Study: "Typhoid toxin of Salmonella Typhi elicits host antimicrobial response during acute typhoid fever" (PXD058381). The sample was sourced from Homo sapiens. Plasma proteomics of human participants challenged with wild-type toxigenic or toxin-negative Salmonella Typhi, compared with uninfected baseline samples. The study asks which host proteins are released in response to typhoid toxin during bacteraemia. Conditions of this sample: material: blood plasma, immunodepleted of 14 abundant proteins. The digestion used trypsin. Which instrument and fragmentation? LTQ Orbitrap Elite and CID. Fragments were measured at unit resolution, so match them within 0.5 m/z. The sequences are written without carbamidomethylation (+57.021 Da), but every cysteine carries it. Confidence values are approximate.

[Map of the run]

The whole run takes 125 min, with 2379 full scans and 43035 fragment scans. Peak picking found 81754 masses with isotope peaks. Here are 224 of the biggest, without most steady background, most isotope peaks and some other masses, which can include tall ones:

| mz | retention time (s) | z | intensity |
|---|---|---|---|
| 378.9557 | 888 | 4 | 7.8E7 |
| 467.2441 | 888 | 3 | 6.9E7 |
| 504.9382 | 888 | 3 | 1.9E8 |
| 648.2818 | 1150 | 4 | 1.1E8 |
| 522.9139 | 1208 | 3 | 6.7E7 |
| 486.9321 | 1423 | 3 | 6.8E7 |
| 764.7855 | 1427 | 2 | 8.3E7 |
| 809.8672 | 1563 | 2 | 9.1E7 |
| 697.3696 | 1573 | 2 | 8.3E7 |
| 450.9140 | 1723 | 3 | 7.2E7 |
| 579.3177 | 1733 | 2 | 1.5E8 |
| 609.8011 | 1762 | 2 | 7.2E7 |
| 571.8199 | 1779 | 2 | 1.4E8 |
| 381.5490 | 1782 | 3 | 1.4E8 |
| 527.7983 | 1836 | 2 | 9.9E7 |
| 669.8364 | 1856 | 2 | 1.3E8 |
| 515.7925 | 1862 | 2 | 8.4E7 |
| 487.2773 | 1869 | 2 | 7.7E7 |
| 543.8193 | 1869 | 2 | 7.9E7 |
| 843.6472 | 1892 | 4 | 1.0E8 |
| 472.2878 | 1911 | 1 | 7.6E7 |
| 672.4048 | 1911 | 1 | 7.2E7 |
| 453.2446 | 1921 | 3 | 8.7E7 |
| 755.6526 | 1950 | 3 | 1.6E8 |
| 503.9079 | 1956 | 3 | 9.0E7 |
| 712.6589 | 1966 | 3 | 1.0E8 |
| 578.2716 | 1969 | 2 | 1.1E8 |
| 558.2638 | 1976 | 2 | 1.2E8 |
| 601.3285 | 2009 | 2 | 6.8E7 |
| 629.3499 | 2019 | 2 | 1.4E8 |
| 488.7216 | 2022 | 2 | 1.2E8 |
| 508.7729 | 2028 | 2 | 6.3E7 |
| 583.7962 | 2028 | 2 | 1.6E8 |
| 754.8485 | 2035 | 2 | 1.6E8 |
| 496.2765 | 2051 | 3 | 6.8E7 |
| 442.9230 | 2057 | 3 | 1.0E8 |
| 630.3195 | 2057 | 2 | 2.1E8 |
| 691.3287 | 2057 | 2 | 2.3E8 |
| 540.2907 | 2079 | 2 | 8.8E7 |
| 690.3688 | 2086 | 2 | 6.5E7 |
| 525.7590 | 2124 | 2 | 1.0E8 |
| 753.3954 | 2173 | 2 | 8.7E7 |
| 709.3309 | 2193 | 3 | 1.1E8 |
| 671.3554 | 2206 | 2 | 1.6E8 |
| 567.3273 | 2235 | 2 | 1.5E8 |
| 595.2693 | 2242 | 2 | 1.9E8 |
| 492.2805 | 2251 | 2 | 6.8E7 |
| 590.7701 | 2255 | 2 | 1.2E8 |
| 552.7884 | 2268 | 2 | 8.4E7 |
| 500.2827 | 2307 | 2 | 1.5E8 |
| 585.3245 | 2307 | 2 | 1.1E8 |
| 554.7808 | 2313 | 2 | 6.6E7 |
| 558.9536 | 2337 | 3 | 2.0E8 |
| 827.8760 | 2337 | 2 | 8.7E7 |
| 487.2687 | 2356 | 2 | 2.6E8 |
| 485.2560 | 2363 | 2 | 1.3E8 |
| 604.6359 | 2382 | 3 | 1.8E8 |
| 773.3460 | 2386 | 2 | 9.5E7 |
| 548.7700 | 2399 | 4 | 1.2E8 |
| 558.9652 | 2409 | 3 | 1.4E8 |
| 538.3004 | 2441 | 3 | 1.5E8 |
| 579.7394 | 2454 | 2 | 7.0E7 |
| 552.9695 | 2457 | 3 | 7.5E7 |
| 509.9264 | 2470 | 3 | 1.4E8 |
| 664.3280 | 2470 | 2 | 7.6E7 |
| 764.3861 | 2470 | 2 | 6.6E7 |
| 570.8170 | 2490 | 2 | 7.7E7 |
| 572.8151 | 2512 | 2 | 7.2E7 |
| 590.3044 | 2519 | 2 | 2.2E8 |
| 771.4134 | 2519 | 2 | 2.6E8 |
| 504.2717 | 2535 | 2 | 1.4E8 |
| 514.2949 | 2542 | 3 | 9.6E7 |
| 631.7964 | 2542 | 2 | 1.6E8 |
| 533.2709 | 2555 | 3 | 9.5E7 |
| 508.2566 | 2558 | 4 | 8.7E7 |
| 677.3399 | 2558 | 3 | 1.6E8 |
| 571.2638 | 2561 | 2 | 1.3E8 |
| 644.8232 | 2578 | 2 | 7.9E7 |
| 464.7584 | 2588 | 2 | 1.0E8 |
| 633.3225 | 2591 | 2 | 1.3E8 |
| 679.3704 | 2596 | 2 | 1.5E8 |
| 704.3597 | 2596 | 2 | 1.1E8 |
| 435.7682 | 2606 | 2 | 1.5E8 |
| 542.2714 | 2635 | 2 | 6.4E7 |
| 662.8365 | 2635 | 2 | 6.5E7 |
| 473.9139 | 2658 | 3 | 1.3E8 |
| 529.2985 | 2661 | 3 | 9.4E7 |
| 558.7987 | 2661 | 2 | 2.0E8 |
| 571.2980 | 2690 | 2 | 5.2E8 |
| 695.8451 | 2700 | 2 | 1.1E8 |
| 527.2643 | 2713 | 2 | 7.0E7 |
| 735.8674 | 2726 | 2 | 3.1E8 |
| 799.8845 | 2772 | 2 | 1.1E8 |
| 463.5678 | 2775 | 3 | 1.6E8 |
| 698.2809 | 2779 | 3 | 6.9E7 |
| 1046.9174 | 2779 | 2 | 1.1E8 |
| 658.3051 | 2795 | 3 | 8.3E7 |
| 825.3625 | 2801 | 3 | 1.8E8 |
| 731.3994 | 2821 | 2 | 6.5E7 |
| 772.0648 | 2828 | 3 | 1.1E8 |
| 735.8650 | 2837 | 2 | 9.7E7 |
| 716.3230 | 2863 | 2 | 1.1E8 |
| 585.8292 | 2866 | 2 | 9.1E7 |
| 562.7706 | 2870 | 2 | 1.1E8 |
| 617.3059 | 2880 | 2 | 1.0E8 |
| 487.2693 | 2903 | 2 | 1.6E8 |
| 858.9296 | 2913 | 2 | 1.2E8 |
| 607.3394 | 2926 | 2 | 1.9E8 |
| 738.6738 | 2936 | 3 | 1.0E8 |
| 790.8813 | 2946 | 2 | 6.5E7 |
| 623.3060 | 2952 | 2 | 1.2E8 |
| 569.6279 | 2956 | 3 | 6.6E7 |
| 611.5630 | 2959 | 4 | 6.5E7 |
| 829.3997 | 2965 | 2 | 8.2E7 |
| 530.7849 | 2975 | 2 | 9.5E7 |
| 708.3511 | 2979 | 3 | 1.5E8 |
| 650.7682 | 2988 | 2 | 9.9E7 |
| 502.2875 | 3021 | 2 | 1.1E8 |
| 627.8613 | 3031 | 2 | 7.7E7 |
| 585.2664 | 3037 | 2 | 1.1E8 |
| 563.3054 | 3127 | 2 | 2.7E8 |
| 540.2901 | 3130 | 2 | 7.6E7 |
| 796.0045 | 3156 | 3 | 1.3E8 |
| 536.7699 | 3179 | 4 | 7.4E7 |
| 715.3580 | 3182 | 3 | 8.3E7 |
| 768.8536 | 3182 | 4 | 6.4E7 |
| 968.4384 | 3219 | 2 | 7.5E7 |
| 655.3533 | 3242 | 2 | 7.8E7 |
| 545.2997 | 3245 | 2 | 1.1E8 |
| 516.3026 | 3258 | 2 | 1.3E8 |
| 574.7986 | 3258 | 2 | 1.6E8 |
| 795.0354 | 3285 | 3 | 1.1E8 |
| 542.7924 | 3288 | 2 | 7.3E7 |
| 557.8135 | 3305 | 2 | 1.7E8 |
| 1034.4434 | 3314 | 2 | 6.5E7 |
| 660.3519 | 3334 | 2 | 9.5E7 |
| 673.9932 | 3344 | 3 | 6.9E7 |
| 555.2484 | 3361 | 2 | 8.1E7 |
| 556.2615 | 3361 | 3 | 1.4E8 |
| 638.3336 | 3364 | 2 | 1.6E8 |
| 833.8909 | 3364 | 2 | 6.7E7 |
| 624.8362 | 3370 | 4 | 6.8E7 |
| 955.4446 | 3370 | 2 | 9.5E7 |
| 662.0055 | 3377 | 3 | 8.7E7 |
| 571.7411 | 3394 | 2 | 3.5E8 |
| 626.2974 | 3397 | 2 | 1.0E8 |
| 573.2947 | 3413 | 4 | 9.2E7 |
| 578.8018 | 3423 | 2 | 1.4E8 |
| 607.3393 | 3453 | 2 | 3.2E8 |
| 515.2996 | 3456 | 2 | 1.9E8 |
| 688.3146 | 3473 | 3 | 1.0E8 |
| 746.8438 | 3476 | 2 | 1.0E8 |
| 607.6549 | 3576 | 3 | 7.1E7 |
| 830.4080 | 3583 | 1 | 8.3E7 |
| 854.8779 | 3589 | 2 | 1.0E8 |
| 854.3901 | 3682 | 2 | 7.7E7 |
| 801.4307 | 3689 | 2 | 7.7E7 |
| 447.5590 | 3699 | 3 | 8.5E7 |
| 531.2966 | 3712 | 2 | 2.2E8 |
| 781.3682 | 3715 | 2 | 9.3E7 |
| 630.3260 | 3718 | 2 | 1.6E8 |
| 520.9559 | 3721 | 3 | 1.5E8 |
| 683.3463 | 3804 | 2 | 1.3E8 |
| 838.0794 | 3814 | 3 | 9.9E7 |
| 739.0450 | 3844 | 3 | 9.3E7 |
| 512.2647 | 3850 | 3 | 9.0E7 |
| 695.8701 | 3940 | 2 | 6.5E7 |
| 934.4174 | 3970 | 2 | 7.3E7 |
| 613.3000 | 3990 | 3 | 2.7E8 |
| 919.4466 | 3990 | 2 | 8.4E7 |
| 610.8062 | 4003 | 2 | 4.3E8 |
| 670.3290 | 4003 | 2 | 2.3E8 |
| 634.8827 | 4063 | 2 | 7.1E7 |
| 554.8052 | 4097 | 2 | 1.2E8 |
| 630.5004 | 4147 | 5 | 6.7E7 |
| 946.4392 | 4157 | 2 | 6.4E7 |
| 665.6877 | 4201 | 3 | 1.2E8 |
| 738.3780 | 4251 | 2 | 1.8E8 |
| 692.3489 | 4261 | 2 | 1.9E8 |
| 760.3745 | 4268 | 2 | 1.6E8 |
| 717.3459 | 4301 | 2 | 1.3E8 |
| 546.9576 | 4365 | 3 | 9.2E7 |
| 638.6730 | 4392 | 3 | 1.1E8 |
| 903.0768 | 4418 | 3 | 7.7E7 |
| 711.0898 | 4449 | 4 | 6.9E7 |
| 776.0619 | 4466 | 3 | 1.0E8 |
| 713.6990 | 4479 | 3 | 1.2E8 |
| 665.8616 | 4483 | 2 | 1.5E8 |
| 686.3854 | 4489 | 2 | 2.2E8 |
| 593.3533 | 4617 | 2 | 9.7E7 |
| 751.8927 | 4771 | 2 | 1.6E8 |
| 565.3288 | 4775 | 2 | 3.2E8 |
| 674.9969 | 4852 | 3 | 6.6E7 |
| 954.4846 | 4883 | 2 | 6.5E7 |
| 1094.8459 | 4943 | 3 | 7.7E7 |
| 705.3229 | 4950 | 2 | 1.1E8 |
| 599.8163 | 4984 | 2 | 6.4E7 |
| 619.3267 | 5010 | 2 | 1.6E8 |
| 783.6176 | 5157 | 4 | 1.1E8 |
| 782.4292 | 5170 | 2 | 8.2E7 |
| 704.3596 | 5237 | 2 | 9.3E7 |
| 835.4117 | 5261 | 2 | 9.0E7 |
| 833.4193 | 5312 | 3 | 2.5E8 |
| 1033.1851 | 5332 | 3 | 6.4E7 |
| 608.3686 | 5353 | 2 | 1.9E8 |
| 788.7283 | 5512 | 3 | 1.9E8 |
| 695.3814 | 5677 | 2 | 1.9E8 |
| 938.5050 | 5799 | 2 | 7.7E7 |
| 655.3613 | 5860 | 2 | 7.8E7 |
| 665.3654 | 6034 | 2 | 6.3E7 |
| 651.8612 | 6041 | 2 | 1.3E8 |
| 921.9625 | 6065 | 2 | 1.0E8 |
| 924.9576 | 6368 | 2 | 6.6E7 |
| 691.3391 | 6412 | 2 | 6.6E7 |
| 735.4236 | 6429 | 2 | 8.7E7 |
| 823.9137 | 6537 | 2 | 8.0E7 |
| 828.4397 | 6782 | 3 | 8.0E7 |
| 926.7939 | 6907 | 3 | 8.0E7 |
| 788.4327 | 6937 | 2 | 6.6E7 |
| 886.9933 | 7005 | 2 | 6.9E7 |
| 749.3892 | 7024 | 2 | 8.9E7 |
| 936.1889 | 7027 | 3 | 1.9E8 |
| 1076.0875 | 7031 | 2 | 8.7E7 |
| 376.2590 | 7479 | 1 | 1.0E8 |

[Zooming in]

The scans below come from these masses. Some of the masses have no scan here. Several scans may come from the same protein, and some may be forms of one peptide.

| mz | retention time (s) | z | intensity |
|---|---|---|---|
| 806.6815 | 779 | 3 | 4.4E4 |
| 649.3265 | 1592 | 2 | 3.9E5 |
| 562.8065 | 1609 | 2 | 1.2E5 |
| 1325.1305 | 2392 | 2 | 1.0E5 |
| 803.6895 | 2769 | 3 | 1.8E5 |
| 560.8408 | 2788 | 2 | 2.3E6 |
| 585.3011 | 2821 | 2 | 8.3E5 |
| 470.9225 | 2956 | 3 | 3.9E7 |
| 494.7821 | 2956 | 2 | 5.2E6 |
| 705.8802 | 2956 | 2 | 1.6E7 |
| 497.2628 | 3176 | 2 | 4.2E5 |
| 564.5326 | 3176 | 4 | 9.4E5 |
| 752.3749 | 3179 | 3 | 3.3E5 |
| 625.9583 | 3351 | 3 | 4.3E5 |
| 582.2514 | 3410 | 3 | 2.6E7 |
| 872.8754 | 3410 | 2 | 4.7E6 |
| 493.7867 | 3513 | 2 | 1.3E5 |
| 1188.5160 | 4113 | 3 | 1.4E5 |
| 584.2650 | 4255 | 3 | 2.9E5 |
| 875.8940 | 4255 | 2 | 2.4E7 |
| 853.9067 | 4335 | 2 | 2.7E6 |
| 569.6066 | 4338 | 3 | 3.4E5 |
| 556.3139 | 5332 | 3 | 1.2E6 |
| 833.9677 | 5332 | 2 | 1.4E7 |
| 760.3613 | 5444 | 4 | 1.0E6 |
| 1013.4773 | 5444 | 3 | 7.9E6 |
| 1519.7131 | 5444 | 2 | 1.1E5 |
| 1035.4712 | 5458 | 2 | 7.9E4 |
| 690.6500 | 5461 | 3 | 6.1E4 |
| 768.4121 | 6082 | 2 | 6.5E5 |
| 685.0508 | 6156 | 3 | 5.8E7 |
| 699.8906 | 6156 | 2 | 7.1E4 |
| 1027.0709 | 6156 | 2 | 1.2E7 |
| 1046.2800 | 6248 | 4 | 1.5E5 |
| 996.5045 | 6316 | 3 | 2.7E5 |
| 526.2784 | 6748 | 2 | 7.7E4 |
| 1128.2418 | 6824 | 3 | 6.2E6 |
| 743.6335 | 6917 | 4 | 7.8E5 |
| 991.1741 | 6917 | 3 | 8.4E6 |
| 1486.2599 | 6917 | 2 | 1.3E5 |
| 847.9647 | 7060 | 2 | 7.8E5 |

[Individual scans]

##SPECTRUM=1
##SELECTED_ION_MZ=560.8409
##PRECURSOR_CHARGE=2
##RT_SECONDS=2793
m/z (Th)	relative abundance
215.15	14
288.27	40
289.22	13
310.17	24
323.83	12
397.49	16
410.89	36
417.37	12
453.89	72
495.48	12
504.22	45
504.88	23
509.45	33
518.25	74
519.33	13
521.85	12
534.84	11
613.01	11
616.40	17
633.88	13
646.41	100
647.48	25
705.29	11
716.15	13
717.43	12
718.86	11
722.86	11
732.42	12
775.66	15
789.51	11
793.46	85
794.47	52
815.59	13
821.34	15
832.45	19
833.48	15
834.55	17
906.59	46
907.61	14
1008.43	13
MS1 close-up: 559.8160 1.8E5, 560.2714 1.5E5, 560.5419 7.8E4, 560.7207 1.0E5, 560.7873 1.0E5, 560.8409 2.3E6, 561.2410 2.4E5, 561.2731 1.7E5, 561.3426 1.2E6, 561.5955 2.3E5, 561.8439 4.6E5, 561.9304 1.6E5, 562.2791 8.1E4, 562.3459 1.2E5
Proposed peptide: LTIFKTELR - almost certain
Ion assignments: 215.15 (b2), 288.27 (y2), 310.17 (b3-H2O), 323.83 (y5++), 397.49 (y6++), 417.37 (y3 or b7++), 453.89 (y7++), 495.48 (y8-H2O++), 504.22 (y8++), 518.25 (y4), 519.33 (y4 iso1), 646.41 (y5), 647.48 (y5 iso1), 793.46 (y6), 794.47 (y6 iso1), 906.59 (y7), 907.61 (y7 iso1)

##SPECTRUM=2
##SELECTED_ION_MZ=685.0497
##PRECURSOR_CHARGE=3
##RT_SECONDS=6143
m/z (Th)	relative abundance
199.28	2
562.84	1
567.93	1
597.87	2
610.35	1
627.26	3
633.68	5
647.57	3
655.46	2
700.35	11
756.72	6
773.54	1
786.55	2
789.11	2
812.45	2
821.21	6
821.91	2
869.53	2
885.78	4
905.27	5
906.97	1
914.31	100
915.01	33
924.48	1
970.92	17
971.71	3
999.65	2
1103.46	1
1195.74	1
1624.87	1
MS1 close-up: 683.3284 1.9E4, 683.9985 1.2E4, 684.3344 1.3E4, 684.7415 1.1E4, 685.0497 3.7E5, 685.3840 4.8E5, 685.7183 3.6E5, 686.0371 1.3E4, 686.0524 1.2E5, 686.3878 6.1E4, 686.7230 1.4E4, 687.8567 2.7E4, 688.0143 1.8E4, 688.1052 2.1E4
Proposed peptide: ILGEELGFASLHDLQLLGK - almost certain
Ion assignments: 199.28 (a2), 627.26 (a6), 647.57 (y18+++), 655.46 (b6), 700.35 (y13++), 756.72 (y14++), 786.55 (y7), 821.21 (y15++), 885.78 (y16++), 914.31 (y17++), 970.92 (y18++)

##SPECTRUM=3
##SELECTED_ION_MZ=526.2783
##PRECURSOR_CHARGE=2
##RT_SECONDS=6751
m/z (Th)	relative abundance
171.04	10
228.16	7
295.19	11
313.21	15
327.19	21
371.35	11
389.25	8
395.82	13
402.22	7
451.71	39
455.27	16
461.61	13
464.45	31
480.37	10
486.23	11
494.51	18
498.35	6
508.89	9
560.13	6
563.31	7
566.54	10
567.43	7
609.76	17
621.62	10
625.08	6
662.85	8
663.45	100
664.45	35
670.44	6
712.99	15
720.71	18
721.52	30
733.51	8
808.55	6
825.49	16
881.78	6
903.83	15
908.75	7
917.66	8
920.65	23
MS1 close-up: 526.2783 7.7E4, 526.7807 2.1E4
Proposed peptide: AVSMPSFSIL - almost certain
Ion assignments: 171.04 (b2), 371.35 (b4-H2O), 389.25 (b4), 486.23 (b5), 566.54 (y5), 663.45 (y6), 664.45 (y6 iso1), 881.78 (y8), 920.65 (b9)

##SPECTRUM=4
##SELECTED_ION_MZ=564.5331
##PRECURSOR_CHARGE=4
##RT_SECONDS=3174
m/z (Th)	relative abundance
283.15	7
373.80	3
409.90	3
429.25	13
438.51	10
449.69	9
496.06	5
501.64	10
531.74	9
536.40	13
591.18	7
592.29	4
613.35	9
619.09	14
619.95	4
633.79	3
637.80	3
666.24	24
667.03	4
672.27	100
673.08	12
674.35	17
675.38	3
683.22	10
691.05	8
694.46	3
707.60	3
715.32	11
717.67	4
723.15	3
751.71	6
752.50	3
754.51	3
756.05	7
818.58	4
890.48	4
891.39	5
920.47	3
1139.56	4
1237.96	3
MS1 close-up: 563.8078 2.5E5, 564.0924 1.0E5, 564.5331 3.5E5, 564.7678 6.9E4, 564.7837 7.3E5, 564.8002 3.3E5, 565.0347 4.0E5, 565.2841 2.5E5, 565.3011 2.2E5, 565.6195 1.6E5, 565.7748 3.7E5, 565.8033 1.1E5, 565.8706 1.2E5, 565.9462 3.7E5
Proposed peptide: LKSFDYHQFVDETNDKIR - almost certain
Ion assignments: 373.80 (y6++), 438.51 (y7++), 449.69 (y11-H2O+++), 501.64 (y12+++ or b8-H2O++), 536.40 (y9-H2O++), 591.18 (b5), 619.09 (y10++), 672.27 (y16+++), 683.22 (y11++), 691.05 (b11++), 754.51 (b6), 890.48 (y14++), 891.39 (b7), 920.47 (b15++)

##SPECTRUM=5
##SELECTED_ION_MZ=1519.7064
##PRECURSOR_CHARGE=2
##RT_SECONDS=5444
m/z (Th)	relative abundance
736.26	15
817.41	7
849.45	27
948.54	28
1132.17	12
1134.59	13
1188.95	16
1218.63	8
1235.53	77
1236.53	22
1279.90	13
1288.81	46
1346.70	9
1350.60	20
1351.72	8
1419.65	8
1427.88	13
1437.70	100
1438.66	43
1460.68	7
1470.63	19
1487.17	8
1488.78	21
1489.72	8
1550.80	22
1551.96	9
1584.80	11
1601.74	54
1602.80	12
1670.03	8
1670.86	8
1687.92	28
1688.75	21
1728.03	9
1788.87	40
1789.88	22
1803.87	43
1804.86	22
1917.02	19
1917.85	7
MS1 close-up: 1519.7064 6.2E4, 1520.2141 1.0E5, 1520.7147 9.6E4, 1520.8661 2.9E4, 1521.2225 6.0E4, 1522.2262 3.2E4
Proposed peptide: ALYDAELSQMQTHISDTSVVLSMDNNR - highly likely
Ion assignments: 736.26 (y6), 849.45 (y7), 948.54 (y8), 1132.17 (y20++), 1134.59 (y10), 1188.95 (y21++), 1218.63 (y11-NH3), 1235.53 (y11), 1236.53 (y11 iso1), 1279.90 (y23-H2O++), 1288.81 (y23++), 1350.60 (y12), 1419.65 (y13-H2O), 1427.88 (y25++), 1437.70 (y13), 1438.66 (y13 iso1), 1460.68 (a13), 1470.63 (b13-H2O), 1488.78 (b13), 1489.72 (b13 iso1), 1550.80 (y14), 1551.96 (y14 iso1), 1584.80 (b14-NH3), 1601.74 (b14), 1602.80 (b14 iso1), 1687.92 (y15), 1788.87 (y16), 1789.88 (y16 iso1), 1803.87 (b16), 1804.86 (b16 iso1), 1917.02 (y17), 1917.85 (y17 iso1)

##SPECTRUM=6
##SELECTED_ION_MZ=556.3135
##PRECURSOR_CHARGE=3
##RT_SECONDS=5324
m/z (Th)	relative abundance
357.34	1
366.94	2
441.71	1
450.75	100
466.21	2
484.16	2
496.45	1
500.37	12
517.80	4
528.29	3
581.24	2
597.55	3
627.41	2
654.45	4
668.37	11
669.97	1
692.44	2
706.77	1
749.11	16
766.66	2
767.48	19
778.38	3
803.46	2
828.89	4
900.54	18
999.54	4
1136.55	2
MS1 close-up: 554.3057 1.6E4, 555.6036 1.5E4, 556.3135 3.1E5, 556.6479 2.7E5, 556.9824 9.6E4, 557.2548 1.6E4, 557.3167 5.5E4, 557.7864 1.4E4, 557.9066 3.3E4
Proposed peptide: GIISALLVPPETEEAK - highly likely
Ion assignments: 450.75 (y8++), 500.37 (y9++), 668.37 (b7), 692.44 (y13++), 749.11 (y14++), 767.48 (b8), 803.46 (y7), 900.54 (y8), 999.54 (y9)

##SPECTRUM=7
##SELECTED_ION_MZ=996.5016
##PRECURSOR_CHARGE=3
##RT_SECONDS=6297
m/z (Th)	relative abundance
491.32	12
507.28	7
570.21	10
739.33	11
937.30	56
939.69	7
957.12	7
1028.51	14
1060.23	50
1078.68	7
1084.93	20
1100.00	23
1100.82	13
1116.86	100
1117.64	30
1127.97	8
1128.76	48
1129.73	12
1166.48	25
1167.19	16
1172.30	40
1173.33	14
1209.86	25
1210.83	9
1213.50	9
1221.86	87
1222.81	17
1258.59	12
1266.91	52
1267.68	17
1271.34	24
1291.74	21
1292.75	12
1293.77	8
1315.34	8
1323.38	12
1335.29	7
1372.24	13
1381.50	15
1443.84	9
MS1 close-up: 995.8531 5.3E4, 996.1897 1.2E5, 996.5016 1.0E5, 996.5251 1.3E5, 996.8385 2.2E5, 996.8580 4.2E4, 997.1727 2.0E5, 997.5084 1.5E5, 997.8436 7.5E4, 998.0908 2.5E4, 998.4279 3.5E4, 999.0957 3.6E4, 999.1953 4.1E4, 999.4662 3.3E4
Proposed peptide: LNDLNSVLVM[Oxidation]PTFHVPFTDLQVPSCK - about even
Ion assignments: 491.32 (y4), 570.21 (b5), 739.33 (b7-NH3), 937.30 (y16++), 1060.23 (y18++), 1116.86 (y19++), 1166.48 (y20++), 1209.86 (y21++), 1266.91 (y22++), 1291.74 (y11), 1292.75 (y11 iso1), 1323.38 (y23++)

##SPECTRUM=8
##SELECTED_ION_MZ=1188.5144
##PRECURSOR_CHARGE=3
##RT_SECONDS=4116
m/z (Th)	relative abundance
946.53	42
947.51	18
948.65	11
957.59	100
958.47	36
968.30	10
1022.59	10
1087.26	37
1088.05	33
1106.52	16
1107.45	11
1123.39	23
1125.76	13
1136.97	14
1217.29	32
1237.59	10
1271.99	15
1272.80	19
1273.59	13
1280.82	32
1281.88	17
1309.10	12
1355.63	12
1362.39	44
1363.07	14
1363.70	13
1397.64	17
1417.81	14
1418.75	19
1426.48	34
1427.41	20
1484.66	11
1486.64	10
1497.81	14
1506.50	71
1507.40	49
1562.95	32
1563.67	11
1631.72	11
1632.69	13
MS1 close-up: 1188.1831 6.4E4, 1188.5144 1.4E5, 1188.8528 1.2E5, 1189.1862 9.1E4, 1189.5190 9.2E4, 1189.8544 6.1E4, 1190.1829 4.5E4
Proposed peptide: TSSYLCQYQCVN[Deamidated]EP[Oxidation]GKFSCMCPQGYQVVR - almost certain
Ion assignments: 946.53 (y8), 947.51 (y8 iso1), 1087.26 (y18++), 1106.52 (y9), 1107.45 (y9 iso1), 1136.97 (y19++), 1217.29 (y20++), 1237.59 (y10), 1280.82 (y21++), 1362.39 (y22++), 1397.64 (y11), 1417.81 (y23-H2O++), 1426.48 (y23++), 1484.66 (y12), 1497.81 (y24-H2O++), 1506.50 (y24++), 1562.95 (y25++), 1631.72 (y13), 1632.69 (y13 iso1)

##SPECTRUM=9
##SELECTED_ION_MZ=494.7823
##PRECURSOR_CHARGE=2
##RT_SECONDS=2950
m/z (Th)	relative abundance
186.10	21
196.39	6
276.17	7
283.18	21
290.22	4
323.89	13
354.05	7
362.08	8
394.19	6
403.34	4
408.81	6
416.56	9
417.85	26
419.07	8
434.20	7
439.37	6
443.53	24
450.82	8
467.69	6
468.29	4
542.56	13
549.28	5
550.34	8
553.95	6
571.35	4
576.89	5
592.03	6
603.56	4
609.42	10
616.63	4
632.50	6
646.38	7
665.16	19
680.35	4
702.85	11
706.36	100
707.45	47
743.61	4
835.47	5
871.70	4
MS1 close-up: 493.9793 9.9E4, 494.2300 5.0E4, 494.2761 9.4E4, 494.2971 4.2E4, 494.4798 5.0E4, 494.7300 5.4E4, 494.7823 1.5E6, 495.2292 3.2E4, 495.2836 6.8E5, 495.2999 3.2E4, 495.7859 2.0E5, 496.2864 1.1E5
Proposed peptide: PGKPGIYTR - almost certain
Ion assignments: 276.17 (y2), 283.18 (b3), 417.85 (y7++), 439.37 (y3), 550.34 (b6), 609.42 (y5), 706.36 (y6), 707.45 (y6 iso1)

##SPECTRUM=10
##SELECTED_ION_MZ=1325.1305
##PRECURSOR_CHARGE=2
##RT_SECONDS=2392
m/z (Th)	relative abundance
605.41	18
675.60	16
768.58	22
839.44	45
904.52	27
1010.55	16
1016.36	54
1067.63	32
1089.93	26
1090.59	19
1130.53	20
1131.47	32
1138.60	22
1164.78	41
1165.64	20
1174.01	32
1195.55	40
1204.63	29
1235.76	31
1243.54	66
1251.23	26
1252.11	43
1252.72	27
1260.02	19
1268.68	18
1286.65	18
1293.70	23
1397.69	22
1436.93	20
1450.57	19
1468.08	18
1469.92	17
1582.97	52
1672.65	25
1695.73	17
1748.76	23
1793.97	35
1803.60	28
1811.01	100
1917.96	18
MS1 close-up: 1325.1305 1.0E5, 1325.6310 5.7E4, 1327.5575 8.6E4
Proposed peptide: LKTQFNNNEYSQDLDAYNTKDK - almost certain
Ion assignments: 605.41 (y5), 768.58 (y6), 839.44 (y7), 1016.36 (y17++), 1067.63 (y9), 1089.93 (b9 or y18++), 1130.53 (b19++), 1204.63 (y20++), 1235.76 (b10-NH3), 1252.11 (b21++), 1252.72 (b10), 1268.68 (y21++), 1293.70 (y11-NH3), 1397.69 (y12), 1582.97 (b13), 1695.73 (b14), 1793.97 (b15-NH3), 1803.60 (y15), 1811.01 (b15), 1917.96 (y16)

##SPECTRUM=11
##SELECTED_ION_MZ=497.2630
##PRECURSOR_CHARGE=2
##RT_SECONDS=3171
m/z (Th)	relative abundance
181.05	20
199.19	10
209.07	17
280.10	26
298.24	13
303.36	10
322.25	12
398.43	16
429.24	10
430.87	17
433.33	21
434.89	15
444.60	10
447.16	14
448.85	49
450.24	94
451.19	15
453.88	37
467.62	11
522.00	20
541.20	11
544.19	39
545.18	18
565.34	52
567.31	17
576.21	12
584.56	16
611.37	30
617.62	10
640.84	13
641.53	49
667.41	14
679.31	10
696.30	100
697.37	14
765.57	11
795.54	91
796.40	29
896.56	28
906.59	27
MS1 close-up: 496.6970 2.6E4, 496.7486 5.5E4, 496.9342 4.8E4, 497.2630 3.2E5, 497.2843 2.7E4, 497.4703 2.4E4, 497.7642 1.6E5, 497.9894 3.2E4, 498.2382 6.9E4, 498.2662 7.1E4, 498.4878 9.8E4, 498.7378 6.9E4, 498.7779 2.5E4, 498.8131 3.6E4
Proposed peptide: PTVMDFRK - almost certain
Ion assignments: 181.05 (b2-H2O), 199.19 (b2), 280.10 (b3-H2O), 298.24 (b3), 398.43 (y6++), 429.24 (b4), 448.85 (y7++), 450.24 (y3), 451.19 (y3 iso1), 544.19 (b5), 545.18 (b5 iso1), 565.34 (y4), 679.31 (y5-NH3), 696.30 (y5), 697.37 (y5 iso1), 795.54 (y6), 796.40 (y6 iso1), 896.56 (y7)

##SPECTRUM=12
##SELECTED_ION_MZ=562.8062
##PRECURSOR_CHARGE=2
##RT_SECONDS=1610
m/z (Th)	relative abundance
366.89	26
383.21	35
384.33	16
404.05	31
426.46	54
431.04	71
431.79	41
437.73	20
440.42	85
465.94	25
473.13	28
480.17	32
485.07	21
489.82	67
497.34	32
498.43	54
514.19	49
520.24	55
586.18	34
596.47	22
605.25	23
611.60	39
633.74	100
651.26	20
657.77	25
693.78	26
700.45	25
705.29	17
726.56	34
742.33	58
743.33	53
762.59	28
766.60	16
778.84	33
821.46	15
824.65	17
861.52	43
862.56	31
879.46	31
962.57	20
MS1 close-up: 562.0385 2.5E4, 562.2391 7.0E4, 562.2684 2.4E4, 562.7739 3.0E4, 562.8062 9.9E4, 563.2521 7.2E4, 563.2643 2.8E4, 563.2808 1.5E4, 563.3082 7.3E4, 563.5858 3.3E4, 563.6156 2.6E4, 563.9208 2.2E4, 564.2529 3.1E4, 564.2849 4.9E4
Proposed peptide: [Formyl]-LRSEIDHVK - more likely than not or LRS[Formyl]EIDHVK - less likely
Ion assignments (top candidate): 383.21 (y3), 498.43 (y4), 514.19 (b4), 611.60 (y5), 742.33 (b6), 879.46 (b7)

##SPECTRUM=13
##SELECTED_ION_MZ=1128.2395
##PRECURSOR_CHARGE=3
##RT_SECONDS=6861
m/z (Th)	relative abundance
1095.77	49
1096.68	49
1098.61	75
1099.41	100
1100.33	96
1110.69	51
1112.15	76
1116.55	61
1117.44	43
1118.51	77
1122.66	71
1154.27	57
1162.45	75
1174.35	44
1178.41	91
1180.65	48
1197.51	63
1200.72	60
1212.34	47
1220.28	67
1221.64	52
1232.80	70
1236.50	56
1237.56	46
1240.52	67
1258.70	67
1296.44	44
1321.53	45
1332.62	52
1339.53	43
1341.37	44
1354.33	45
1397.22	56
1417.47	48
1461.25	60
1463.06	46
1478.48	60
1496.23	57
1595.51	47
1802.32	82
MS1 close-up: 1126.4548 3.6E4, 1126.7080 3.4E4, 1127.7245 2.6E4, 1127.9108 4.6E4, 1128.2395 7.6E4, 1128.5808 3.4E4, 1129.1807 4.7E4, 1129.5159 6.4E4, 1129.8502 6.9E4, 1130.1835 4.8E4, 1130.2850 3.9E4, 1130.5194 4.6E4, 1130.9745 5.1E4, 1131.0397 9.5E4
Proposed peptide: no peptide assigned

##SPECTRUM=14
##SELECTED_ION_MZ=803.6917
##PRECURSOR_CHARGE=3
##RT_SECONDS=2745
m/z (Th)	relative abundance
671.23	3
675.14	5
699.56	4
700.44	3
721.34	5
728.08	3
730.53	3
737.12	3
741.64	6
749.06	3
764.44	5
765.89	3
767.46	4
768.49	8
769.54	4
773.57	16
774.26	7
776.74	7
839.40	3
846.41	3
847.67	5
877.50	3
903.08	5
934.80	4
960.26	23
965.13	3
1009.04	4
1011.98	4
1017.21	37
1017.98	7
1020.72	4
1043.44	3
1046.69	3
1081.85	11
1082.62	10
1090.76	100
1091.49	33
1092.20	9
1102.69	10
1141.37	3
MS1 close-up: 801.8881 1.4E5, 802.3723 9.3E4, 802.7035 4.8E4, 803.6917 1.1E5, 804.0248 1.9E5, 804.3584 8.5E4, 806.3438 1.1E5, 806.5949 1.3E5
Proposed peptide: no peptide assigned

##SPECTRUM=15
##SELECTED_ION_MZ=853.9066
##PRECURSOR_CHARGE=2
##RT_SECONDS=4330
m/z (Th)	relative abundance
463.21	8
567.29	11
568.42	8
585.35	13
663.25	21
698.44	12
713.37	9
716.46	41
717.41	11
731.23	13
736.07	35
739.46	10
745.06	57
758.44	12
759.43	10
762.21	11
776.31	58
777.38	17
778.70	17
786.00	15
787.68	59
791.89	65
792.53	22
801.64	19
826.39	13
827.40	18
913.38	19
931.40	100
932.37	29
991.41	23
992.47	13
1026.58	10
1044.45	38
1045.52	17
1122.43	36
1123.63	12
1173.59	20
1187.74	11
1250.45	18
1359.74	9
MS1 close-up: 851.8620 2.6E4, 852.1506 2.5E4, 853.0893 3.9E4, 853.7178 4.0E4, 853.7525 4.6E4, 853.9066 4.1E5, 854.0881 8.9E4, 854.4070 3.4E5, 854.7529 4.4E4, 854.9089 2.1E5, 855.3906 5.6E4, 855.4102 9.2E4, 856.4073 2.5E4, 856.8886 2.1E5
Proposed peptide: ALYDAELSQMQTHIS - almost certain
Ion assignments: 463.21 (b4), 567.29 (y5-H2O), 585.35 (y5), 663.25 (b6), 716.46 (y6), 717.41 (y6 iso1), 745.06 (b13++), 776.31 (b7), 777.38 (b7 iso1), 826.39 (y7-H2O), 827.40 (y7-NH3), 913.38 (y8-H2O), 931.40 (y8), 932.37 (y8 iso1), 991.41 (b9), 992.47 (b9 iso1), 1044.45 (y9), 1045.52 (y9 iso1), 1122.43 (b10), 1123.63 (b10 iso1), 1173.59 (y10), 1250.45 (b11)

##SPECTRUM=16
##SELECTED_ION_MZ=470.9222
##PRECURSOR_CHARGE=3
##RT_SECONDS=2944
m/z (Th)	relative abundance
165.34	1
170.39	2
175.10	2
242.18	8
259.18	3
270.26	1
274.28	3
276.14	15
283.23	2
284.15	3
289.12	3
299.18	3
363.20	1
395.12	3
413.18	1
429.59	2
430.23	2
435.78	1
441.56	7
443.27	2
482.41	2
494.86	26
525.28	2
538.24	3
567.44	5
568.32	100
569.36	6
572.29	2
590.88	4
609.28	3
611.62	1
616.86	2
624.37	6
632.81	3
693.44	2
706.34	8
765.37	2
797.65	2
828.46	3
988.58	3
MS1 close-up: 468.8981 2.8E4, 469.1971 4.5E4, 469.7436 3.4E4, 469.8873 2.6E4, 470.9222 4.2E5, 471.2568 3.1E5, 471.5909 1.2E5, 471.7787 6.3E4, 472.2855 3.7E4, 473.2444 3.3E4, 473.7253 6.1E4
Proposed peptide: FQFPGKPGIYTR - almost certain
Ion assignments: 175.10 (y1), 276.14 (y2 or b2), 395.12 (a3), 430.23 (b8++), 494.86 (y9++), 568.32 (y10++ or b10++), 609.28 (y5), 632.81 (y11++), 706.34 (y6), 988.58 (y9)

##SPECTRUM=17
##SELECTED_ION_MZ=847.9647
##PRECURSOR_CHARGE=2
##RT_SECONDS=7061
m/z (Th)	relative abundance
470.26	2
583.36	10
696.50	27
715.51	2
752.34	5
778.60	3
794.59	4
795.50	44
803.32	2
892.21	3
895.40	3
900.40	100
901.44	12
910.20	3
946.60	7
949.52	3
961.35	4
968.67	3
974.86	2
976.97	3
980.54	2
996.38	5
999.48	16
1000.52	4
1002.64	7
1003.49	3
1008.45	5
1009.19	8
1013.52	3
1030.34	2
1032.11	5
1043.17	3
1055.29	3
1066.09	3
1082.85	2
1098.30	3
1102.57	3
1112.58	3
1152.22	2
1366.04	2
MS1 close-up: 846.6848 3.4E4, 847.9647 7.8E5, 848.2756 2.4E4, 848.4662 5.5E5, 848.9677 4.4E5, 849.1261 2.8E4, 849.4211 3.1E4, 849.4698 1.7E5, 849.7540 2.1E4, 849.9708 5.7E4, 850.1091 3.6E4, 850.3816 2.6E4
Proposed peptide: [Formyl]-GIISALLVPPETEEAK - about even
Ion assignments: 470.26 (b5), 583.36 (b6), 696.50 (b7), 795.50 (b8), 803.32 (y7), 900.40 (y8), 901.44 (y8 iso1), 999.48 (y9), 1000.52 (y9 iso1), 1112.58 (y10)

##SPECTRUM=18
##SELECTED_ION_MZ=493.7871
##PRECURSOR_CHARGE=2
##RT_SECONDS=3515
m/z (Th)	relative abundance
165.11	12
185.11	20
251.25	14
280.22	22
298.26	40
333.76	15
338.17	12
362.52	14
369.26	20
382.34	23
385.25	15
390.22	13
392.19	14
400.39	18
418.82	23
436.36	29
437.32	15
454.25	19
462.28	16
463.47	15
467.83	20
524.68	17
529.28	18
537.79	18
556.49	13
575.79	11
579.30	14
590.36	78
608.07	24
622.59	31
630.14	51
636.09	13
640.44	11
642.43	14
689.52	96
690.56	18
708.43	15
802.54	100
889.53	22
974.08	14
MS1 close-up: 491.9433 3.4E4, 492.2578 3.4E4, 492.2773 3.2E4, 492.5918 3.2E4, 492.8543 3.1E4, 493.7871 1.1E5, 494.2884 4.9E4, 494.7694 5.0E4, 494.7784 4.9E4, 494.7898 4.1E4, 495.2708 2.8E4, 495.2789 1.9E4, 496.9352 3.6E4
Proposed peptide: PSIVGWTVK - almost certain
Ion assignments: 185.11 (b2), 280.22 (b3-H2O), 298.26 (b3), 369.26 (a4), 436.36 (b5-H2O or y8-H2O++), 454.25 (b5), 590.36 (y5), 640.44 (b6), 689.52 (y6), 690.56 (y6 iso1), 802.54 (y7), 889.53 (y8)

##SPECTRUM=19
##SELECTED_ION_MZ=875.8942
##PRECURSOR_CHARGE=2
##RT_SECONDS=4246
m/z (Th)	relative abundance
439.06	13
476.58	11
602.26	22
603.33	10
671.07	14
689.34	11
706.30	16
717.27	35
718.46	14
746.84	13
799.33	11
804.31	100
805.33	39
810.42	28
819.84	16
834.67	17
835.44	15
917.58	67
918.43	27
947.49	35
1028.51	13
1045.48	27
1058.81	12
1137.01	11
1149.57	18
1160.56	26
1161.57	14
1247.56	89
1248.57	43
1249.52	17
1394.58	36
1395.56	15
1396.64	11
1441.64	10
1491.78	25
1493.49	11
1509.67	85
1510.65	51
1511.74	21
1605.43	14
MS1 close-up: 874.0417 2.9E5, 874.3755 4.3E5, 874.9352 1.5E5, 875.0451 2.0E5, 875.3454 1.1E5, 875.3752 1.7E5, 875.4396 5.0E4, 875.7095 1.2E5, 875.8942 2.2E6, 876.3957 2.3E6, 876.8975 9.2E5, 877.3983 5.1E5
Proposed peptide: LQDFSDQLSDYYEK - almost certain
Ion assignments: 602.26 (y4), 603.33 (y4 iso1), 689.34 (b6-NH3), 706.30 (b6), 717.27 (y5), 718.46 (y5 iso1), 804.31 (y6), 805.33 (y6 iso1), 810.42 (y13-H2O++), 819.84 (y13++), 917.58 (y7), 918.43 (y7 iso1), 947.49 (b8), 1028.51 (y8-NH3), 1045.48 (y8), 1149.57 (b10), 1160.56 (y9), 1161.57 (y9 iso1), 1247.56 (y10), 1248.57 (y10 iso1), 1394.58 (y11), 1395.56 (y11 iso1), 1509.67 (y12), 1510.65 (y12 iso1)

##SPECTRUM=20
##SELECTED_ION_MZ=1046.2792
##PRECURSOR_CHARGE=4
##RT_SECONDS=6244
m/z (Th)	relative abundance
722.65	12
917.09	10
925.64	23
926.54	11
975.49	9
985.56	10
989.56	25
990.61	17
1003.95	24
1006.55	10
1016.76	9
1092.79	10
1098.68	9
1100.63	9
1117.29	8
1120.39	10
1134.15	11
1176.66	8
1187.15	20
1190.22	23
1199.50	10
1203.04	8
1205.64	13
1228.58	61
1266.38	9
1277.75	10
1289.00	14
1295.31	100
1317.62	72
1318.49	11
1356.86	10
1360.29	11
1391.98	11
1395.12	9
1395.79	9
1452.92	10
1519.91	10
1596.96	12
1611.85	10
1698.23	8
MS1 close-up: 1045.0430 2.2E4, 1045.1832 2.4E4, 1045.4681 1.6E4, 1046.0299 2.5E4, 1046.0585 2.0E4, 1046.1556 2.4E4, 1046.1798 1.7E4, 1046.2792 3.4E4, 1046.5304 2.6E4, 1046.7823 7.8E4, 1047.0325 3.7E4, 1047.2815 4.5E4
Proposed peptide: LGQSLDCNAEVYVVPWEKKIYPTVNCQPLGMISLMK selected as M+1 - highly likely
Ion assignments: 722.65 (y6), 989.56 (y9), 990.61 (y9 iso1), 1190.22 (y30+++), 1228.58 (y31+++), 1266.38 (y32+++), 1277.75 (y11), 1295.31 (y33+++), 1317.62 (y22++), 1356.86 (y35+++), 1391.98 (y12), 1395.79 (b24++), 1452.92 (b25++), 1596.96 (b27++), 1611.85 (y27++)

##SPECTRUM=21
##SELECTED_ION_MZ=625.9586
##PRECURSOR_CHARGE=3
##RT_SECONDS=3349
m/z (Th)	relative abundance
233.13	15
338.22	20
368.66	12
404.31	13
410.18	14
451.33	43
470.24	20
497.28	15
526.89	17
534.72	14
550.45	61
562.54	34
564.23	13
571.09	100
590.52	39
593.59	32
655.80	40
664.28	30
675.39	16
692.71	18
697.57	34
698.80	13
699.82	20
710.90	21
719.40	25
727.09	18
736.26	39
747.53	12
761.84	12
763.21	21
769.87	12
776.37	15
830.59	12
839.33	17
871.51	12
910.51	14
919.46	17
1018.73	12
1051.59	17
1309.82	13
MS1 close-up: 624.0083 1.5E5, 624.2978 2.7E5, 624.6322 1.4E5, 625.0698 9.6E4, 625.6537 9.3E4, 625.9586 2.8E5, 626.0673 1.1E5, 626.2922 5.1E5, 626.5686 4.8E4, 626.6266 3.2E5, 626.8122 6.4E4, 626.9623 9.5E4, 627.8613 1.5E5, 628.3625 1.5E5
Proposed peptide: YN[Deamidated]SQNQSNNQFVLYR - about even or YNSQNQ[Deamidated]SNNQFVLYR - less likely or YNSQN[Deamidated]QSNNQFVLYR - less likely or YNSQ[Deamidated]NQSNNQFVLYR - less likely
Ion assignments (top candidate): 338.22 (y2), 451.33 (y3), 470.24 (y7++), 550.45 (y4), 571.09 (y9++), 590.52 (b10++), 697.57 (y5), 719.40 (b6-NH3), 736.26 (b6), 769.87 (b13++), 919.46 (b8-H2O), 1051.59 (b9)

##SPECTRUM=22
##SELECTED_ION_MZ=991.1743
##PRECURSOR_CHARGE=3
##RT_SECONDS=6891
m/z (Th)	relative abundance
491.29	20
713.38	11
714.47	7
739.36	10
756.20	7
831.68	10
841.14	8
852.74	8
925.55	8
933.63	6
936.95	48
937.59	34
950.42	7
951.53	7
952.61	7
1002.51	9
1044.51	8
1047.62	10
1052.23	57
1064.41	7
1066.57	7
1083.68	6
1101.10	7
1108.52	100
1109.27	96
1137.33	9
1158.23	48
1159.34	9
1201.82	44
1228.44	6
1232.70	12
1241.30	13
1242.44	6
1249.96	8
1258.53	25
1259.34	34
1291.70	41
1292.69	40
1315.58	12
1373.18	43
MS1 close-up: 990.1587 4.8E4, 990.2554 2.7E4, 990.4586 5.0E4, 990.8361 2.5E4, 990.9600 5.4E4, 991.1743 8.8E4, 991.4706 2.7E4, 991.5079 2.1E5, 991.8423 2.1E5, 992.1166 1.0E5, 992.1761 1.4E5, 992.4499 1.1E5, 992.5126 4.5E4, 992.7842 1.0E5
Proposed peptide: LNDLNSVLVMPTFHVPFTDLQVPSCK - almost certain
Ion assignments: 491.29 (y4), 739.36 (b7-NH3), 831.68 (y7), 841.14 (b15++), 936.95 (y16++), 951.53 (b9-NH3), 1002.51 (y17++), 1047.62 (y9), 1052.23 (y18++), 1108.52 (y19++), 1158.23 (y20++), 1201.82 (y21++), 1241.30 (b22++), 1249.96 (y22-H2O++), 1258.53 (y22++), 1291.70 (y11), 1292.69 (y11 iso1), 1315.58 (y23++), 1373.18 (y24++)

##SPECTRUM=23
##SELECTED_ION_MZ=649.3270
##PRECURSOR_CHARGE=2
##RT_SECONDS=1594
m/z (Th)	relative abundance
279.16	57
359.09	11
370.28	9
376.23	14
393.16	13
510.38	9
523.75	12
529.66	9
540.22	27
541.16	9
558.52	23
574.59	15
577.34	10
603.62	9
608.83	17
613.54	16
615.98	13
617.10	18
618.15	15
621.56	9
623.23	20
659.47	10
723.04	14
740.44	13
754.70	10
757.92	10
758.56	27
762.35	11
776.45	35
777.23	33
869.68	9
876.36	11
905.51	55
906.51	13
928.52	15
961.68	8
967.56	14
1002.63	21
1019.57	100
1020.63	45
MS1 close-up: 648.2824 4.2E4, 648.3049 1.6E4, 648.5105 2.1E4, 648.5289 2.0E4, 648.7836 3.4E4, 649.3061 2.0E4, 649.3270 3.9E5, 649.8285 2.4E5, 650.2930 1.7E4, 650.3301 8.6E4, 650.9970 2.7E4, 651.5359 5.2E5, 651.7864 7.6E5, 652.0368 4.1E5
Proposed peptide: KLQSTTVM[Oxidation]NPY - almost certain
Ion assignments: 279.16 (y2), 370.28 (b3), 376.23 (y3-NH3), 393.16 (y3), 540.22 (y4), 541.16 (y4 iso1), 558.52 (b5), 659.47 (b6), 740.44 (y6 or b7-H2O), 758.56 (b7), 905.51 (b8), 906.51 (b8 iso1), 928.52 (y8), 1002.63 (b9-NH3), 1019.57 (b9), 1020.63 (b9 iso1)

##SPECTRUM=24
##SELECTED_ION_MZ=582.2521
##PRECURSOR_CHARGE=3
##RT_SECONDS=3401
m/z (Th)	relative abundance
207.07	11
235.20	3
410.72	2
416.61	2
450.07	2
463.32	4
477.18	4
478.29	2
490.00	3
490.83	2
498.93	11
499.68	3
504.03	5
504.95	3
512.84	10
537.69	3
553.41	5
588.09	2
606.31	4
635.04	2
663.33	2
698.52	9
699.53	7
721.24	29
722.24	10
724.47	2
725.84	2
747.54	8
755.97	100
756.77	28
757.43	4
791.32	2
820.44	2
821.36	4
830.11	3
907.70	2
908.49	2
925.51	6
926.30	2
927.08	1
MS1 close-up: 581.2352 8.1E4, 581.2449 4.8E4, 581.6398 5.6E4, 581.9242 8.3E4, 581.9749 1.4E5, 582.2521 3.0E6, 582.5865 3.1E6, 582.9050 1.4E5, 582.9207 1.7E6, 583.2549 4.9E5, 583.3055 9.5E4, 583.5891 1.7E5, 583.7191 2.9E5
Proposed peptide: SFDYHQFVDETNDK - almost certain
Ion assignments: 207.07 (a2), 235.20 (b2), 410.72 (y7++), 463.32 (b7++), 477.18 (y4), 512.84 (b8++), 553.41 (y13+++), 606.31 (y5), 698.52 (y11++), 721.24 (y6), 722.24 (y6 iso1), 755.97 (y12++), 925.51 (b7)

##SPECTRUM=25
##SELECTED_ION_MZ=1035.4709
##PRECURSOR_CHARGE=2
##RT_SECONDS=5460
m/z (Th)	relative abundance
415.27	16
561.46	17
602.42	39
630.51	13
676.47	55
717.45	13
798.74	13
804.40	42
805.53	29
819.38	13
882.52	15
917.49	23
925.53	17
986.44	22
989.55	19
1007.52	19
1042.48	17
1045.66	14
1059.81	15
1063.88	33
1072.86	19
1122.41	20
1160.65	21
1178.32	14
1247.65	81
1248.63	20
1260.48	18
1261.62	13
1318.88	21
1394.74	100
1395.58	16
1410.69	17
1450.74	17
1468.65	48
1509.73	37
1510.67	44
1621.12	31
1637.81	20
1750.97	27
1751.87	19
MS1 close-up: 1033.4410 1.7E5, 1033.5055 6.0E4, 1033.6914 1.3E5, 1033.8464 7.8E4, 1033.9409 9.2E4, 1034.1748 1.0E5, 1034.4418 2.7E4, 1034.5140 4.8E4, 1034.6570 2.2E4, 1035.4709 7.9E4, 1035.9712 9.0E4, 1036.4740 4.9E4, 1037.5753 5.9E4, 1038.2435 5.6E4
Compared with scan 19, the neutral mass is about 319.15 Da heavier. Shared peaks include that scan's y6, y7, y8, y9, y10, y11, y12 and y13++. Moved by the same mass: scan 19's b10 to 1468.65 (b12 here).
Proposed peptide: [Formyl]-YKLQDFSDQLSDYYEK - highly likely
Ion assignments: 415.27 (b3-H2O), 561.46 (b4), 602.42 (y4), 676.47 (b5), 717.45 (y5), 804.40 (y6), 819.38 (y13++), 882.52 (a7), 917.49 (y7), 1007.52 (b8-H2O), 1045.66 (y8), 1160.65 (y9), 1247.65 (y10), 1248.63 (y10 iso1), 1394.74 (y11), 1395.58 (y11 iso1), 1450.74 (b12-H2O), 1468.65 (b12), 1509.73 (y12), 1510.67 (y12 iso1), 1637.81 (y13), 1750.97 (y14), 1751.87 (y14 iso1)

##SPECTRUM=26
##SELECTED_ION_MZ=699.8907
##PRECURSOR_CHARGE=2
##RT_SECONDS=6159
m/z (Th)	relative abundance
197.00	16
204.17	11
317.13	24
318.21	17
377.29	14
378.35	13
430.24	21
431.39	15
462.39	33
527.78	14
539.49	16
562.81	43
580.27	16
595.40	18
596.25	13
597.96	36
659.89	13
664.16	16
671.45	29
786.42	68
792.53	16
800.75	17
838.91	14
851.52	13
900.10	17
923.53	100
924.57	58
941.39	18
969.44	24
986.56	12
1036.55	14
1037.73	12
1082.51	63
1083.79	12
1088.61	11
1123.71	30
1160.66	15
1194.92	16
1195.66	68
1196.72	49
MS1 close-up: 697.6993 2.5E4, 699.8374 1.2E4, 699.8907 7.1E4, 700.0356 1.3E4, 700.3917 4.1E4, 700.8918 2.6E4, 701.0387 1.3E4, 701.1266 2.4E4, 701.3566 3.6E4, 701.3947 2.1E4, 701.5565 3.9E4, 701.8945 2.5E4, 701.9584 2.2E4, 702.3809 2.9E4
Proposed peptide: GFASLHDLQLLGK - almost certain
Ion assignments: 204.17 (y2), 317.13 (y3), 430.24 (y4), 462.39 (y8++), 562.81 (y10++), 597.96 (y11++), 671.45 (y6), 786.42 (y7), 923.53 (y8), 924.57 (y8 iso1), 969.44 (b9), 1036.55 (y9), 1037.73 (y9 iso1), 1082.51 (b10), 1123.71 (y10), 1195.66 (b11), 1196.72 (b11 iso1)

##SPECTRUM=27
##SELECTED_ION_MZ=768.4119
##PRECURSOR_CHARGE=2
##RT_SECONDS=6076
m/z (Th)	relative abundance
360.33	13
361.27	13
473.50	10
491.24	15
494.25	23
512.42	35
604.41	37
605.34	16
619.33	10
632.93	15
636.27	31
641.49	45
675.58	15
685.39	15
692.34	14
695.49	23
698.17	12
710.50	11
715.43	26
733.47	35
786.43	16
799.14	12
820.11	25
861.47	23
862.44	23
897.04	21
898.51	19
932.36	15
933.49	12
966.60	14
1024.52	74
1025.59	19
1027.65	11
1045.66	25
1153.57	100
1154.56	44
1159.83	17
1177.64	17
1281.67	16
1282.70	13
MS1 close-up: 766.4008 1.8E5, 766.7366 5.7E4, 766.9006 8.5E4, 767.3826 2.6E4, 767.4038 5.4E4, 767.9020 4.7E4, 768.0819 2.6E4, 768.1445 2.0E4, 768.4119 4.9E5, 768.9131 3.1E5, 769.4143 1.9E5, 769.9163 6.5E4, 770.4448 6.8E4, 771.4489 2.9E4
Proposed peptide: [Formyl]-LLKEYQELMNVK - highly likely
Ion assignments: 360.33 (y3), 491.24 (y4), 494.25 (b4-H2O), 512.42 (b4), 604.41 (y5), 605.34 (y5 iso1), 641.49 (y10++), 695.49 (b11++), 698.17 (y11++), 715.43 (y6-H2O), 733.47 (y6), 786.43 (b6-NH3), 861.47 (y7), 932.36 (b7), 1024.52 (y8), 1025.59 (y8 iso1), 1027.65 (b8-H2O), 1045.66 (b8), 1153.57 (y9), 1154.56 (y9 iso1), 1281.67 (y10), 1282.70 (y10 iso1)

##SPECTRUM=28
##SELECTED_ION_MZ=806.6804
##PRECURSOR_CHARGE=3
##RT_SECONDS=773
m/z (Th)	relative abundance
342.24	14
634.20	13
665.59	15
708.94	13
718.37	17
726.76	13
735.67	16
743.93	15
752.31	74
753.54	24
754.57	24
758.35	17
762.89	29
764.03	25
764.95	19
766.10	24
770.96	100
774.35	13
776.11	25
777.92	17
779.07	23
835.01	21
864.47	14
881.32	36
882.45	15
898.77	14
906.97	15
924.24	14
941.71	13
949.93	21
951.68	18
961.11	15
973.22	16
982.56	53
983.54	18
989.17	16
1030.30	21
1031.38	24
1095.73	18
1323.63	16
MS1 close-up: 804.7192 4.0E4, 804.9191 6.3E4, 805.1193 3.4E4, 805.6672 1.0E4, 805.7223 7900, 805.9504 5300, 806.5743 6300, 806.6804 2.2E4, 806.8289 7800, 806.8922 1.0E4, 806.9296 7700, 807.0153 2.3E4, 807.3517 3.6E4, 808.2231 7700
Proposed peptide: [Formyl]-ETTCSKESNEELTESCETKK - highly likely
Ion assignments: 342.24 (b3-H2O), 665.59 (y5), 718.37 (b6-NH3), 752.31 (y6), 754.57 (y19+++), 758.35 (b19+++), 777.92 (y13++), 864.47 (b7), 881.32 (y7), 882.45 (y7 iso1), 949.93 (y16++), 951.68 (b8), 982.56 (y8), 983.54 (y8 iso1), 1030.30 (y17++), 1095.73 (y9), 1323.63 (b11)

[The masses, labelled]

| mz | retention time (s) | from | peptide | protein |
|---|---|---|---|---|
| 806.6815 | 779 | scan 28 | [Formyl]-ETTCSKESNEELTESCETKK | KNG1 |
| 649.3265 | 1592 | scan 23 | KLQSTTVM[Oxidation]NPY | APOB |
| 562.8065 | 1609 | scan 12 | [Formyl]-LRSEIDHVK (uncertain) | KRT6A (or a close relative), a contaminant, if the peptide is right |
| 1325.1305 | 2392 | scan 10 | LKTQFNNNEYSQDLDAYNTKDK | APOB |
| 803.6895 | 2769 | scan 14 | unassigned | - |
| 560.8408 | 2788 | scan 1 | LTIFKTELR | APOB |
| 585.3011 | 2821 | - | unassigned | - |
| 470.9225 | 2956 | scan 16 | FQFPGKPGIYTR | APOB |
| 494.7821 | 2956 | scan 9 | PGKPGIYTR | APOB |
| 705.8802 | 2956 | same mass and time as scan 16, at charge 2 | FQFPGKPGIYTR | APOB |
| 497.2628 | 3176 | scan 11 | PTVMDFRK | APOB |
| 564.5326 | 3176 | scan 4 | LKSFDYHQFVDETNDKIR | APOB |
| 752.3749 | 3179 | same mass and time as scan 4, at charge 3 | LKSFDYHQFVDETNDKIR | APOB |
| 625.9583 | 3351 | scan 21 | YN[Deamidated]SQNQSNNQFVLYR (site uncertain) | KNG1 |
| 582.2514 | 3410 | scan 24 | SFDYHQFVDETNDK | APOB |
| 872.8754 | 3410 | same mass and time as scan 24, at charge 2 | SFDYHQFVDETNDK | APOB |
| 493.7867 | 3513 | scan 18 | PSIVGWTVK | APOB |
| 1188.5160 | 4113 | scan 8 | TSSYLCQYQCVN[Deamidated]EP[Oxidation]GKFSCMCPQGYQVVR | EFEMP1 |
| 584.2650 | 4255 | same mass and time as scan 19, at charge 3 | LQDFSDQLSDYYEK | APOB |
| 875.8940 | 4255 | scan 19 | LQDFSDQLSDYYEK | APOB |
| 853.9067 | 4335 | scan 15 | ALYDAELSQMQTHIS | KRT6A (or a close relative), a contaminant |
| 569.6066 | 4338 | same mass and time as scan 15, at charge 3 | ALYDAELSQMQTHIS | KRT6A (or a close relative), a contaminant |
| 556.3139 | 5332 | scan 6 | GIISALLVPPETEEAK | APOB |
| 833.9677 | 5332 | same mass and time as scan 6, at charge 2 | GIISALLVPPETEEAK | APOB |
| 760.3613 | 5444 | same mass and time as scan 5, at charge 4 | ALYDAELSQMQTHISDTSVVLSMDNNR | KRT6A (or a close relative), a contaminant |
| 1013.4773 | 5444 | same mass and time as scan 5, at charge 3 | ALYDAELSQMQTHISDTSVVLSMDNNR | KRT6A (or a close relative), a contaminant |
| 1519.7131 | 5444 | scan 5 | ALYDAELSQMQTHISDTSVVLSMDNNR | KRT6A (or a close relative), a contaminant |
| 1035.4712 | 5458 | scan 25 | [Formyl]-YKLQDFSDQLSDYYEK | APOB |
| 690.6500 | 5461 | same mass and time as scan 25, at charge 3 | [Formyl]-YKLQDFSDQLSDYYEK | APOB |
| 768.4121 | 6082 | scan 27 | [Formyl]-LLKEYQELMNVK | KRT6A (or a close relative), a contaminant |
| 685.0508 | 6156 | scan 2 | ILGEELGFASLHDLQLLGK | APOB |
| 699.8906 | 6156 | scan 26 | GFASLHDLQLLGK | APOB |
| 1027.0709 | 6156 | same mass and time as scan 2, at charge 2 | ILGEELGFASLHDLQLLGK | APOB |
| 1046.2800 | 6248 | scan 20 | LGQSLDCNAEVYVVPWEKKIYPTVNCQPLGMISLMK selected as M+1 | KNG1 |
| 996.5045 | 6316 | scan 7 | LNDLNSVLVM[Oxidation]PTFHVPFTDLQVPSCK (only a guess) | APOB, if the peptide is right |
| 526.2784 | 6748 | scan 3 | AVSMPSFSIL | APOB |
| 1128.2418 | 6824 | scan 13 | unassigned | - |
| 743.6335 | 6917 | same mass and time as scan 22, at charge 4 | LNDLNSVLVMPTFHVPFTDLQVPSCK | APOB |
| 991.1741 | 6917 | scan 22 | LNDLNSVLVMPTFHVPFTDLQVPSCK | APOB |
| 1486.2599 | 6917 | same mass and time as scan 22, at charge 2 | LNDLNSVLVMPTFHVPFTDLQVPSCK | APOB |
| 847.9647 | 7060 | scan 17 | [Formyl]-GIISALLVPPETEEAK (only a guess) | APOB, if the peptide is right |

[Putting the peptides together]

- Scans 1, 2, 3, 4, 6, 9, 10, 11, 16, 18, 19, 22, 23, 24, 25 and 26: 16 peptides of Apolipoprotein B-100 (APOB, P04114). These scans cover residues 159-174, 625-632, 779-797, 1983-2004, 2427-2444, 3277-3286, 3737-3762, 4036-4044, 4202-4213, 4391-4399, 4497-4512 and 4541-4551 of its 4563 residues. Scans 7 and 17 may belong here too.
- Scans 5, 15 and 27: 3 peptides of Keratin, type II cytoskeletal 6A (KRT6A, P02538), a common contaminant. These scans cover residues 300-326 and 444-455 of its 564 residues. Each could also come from a close relative. Scan 12 may belong here too.
- Scans 20, 21 and 28: 3 peptides of Kininogen-1 (KNG1, P01042). These scans cover residues 44-58 and 325-380 of its 644 residues.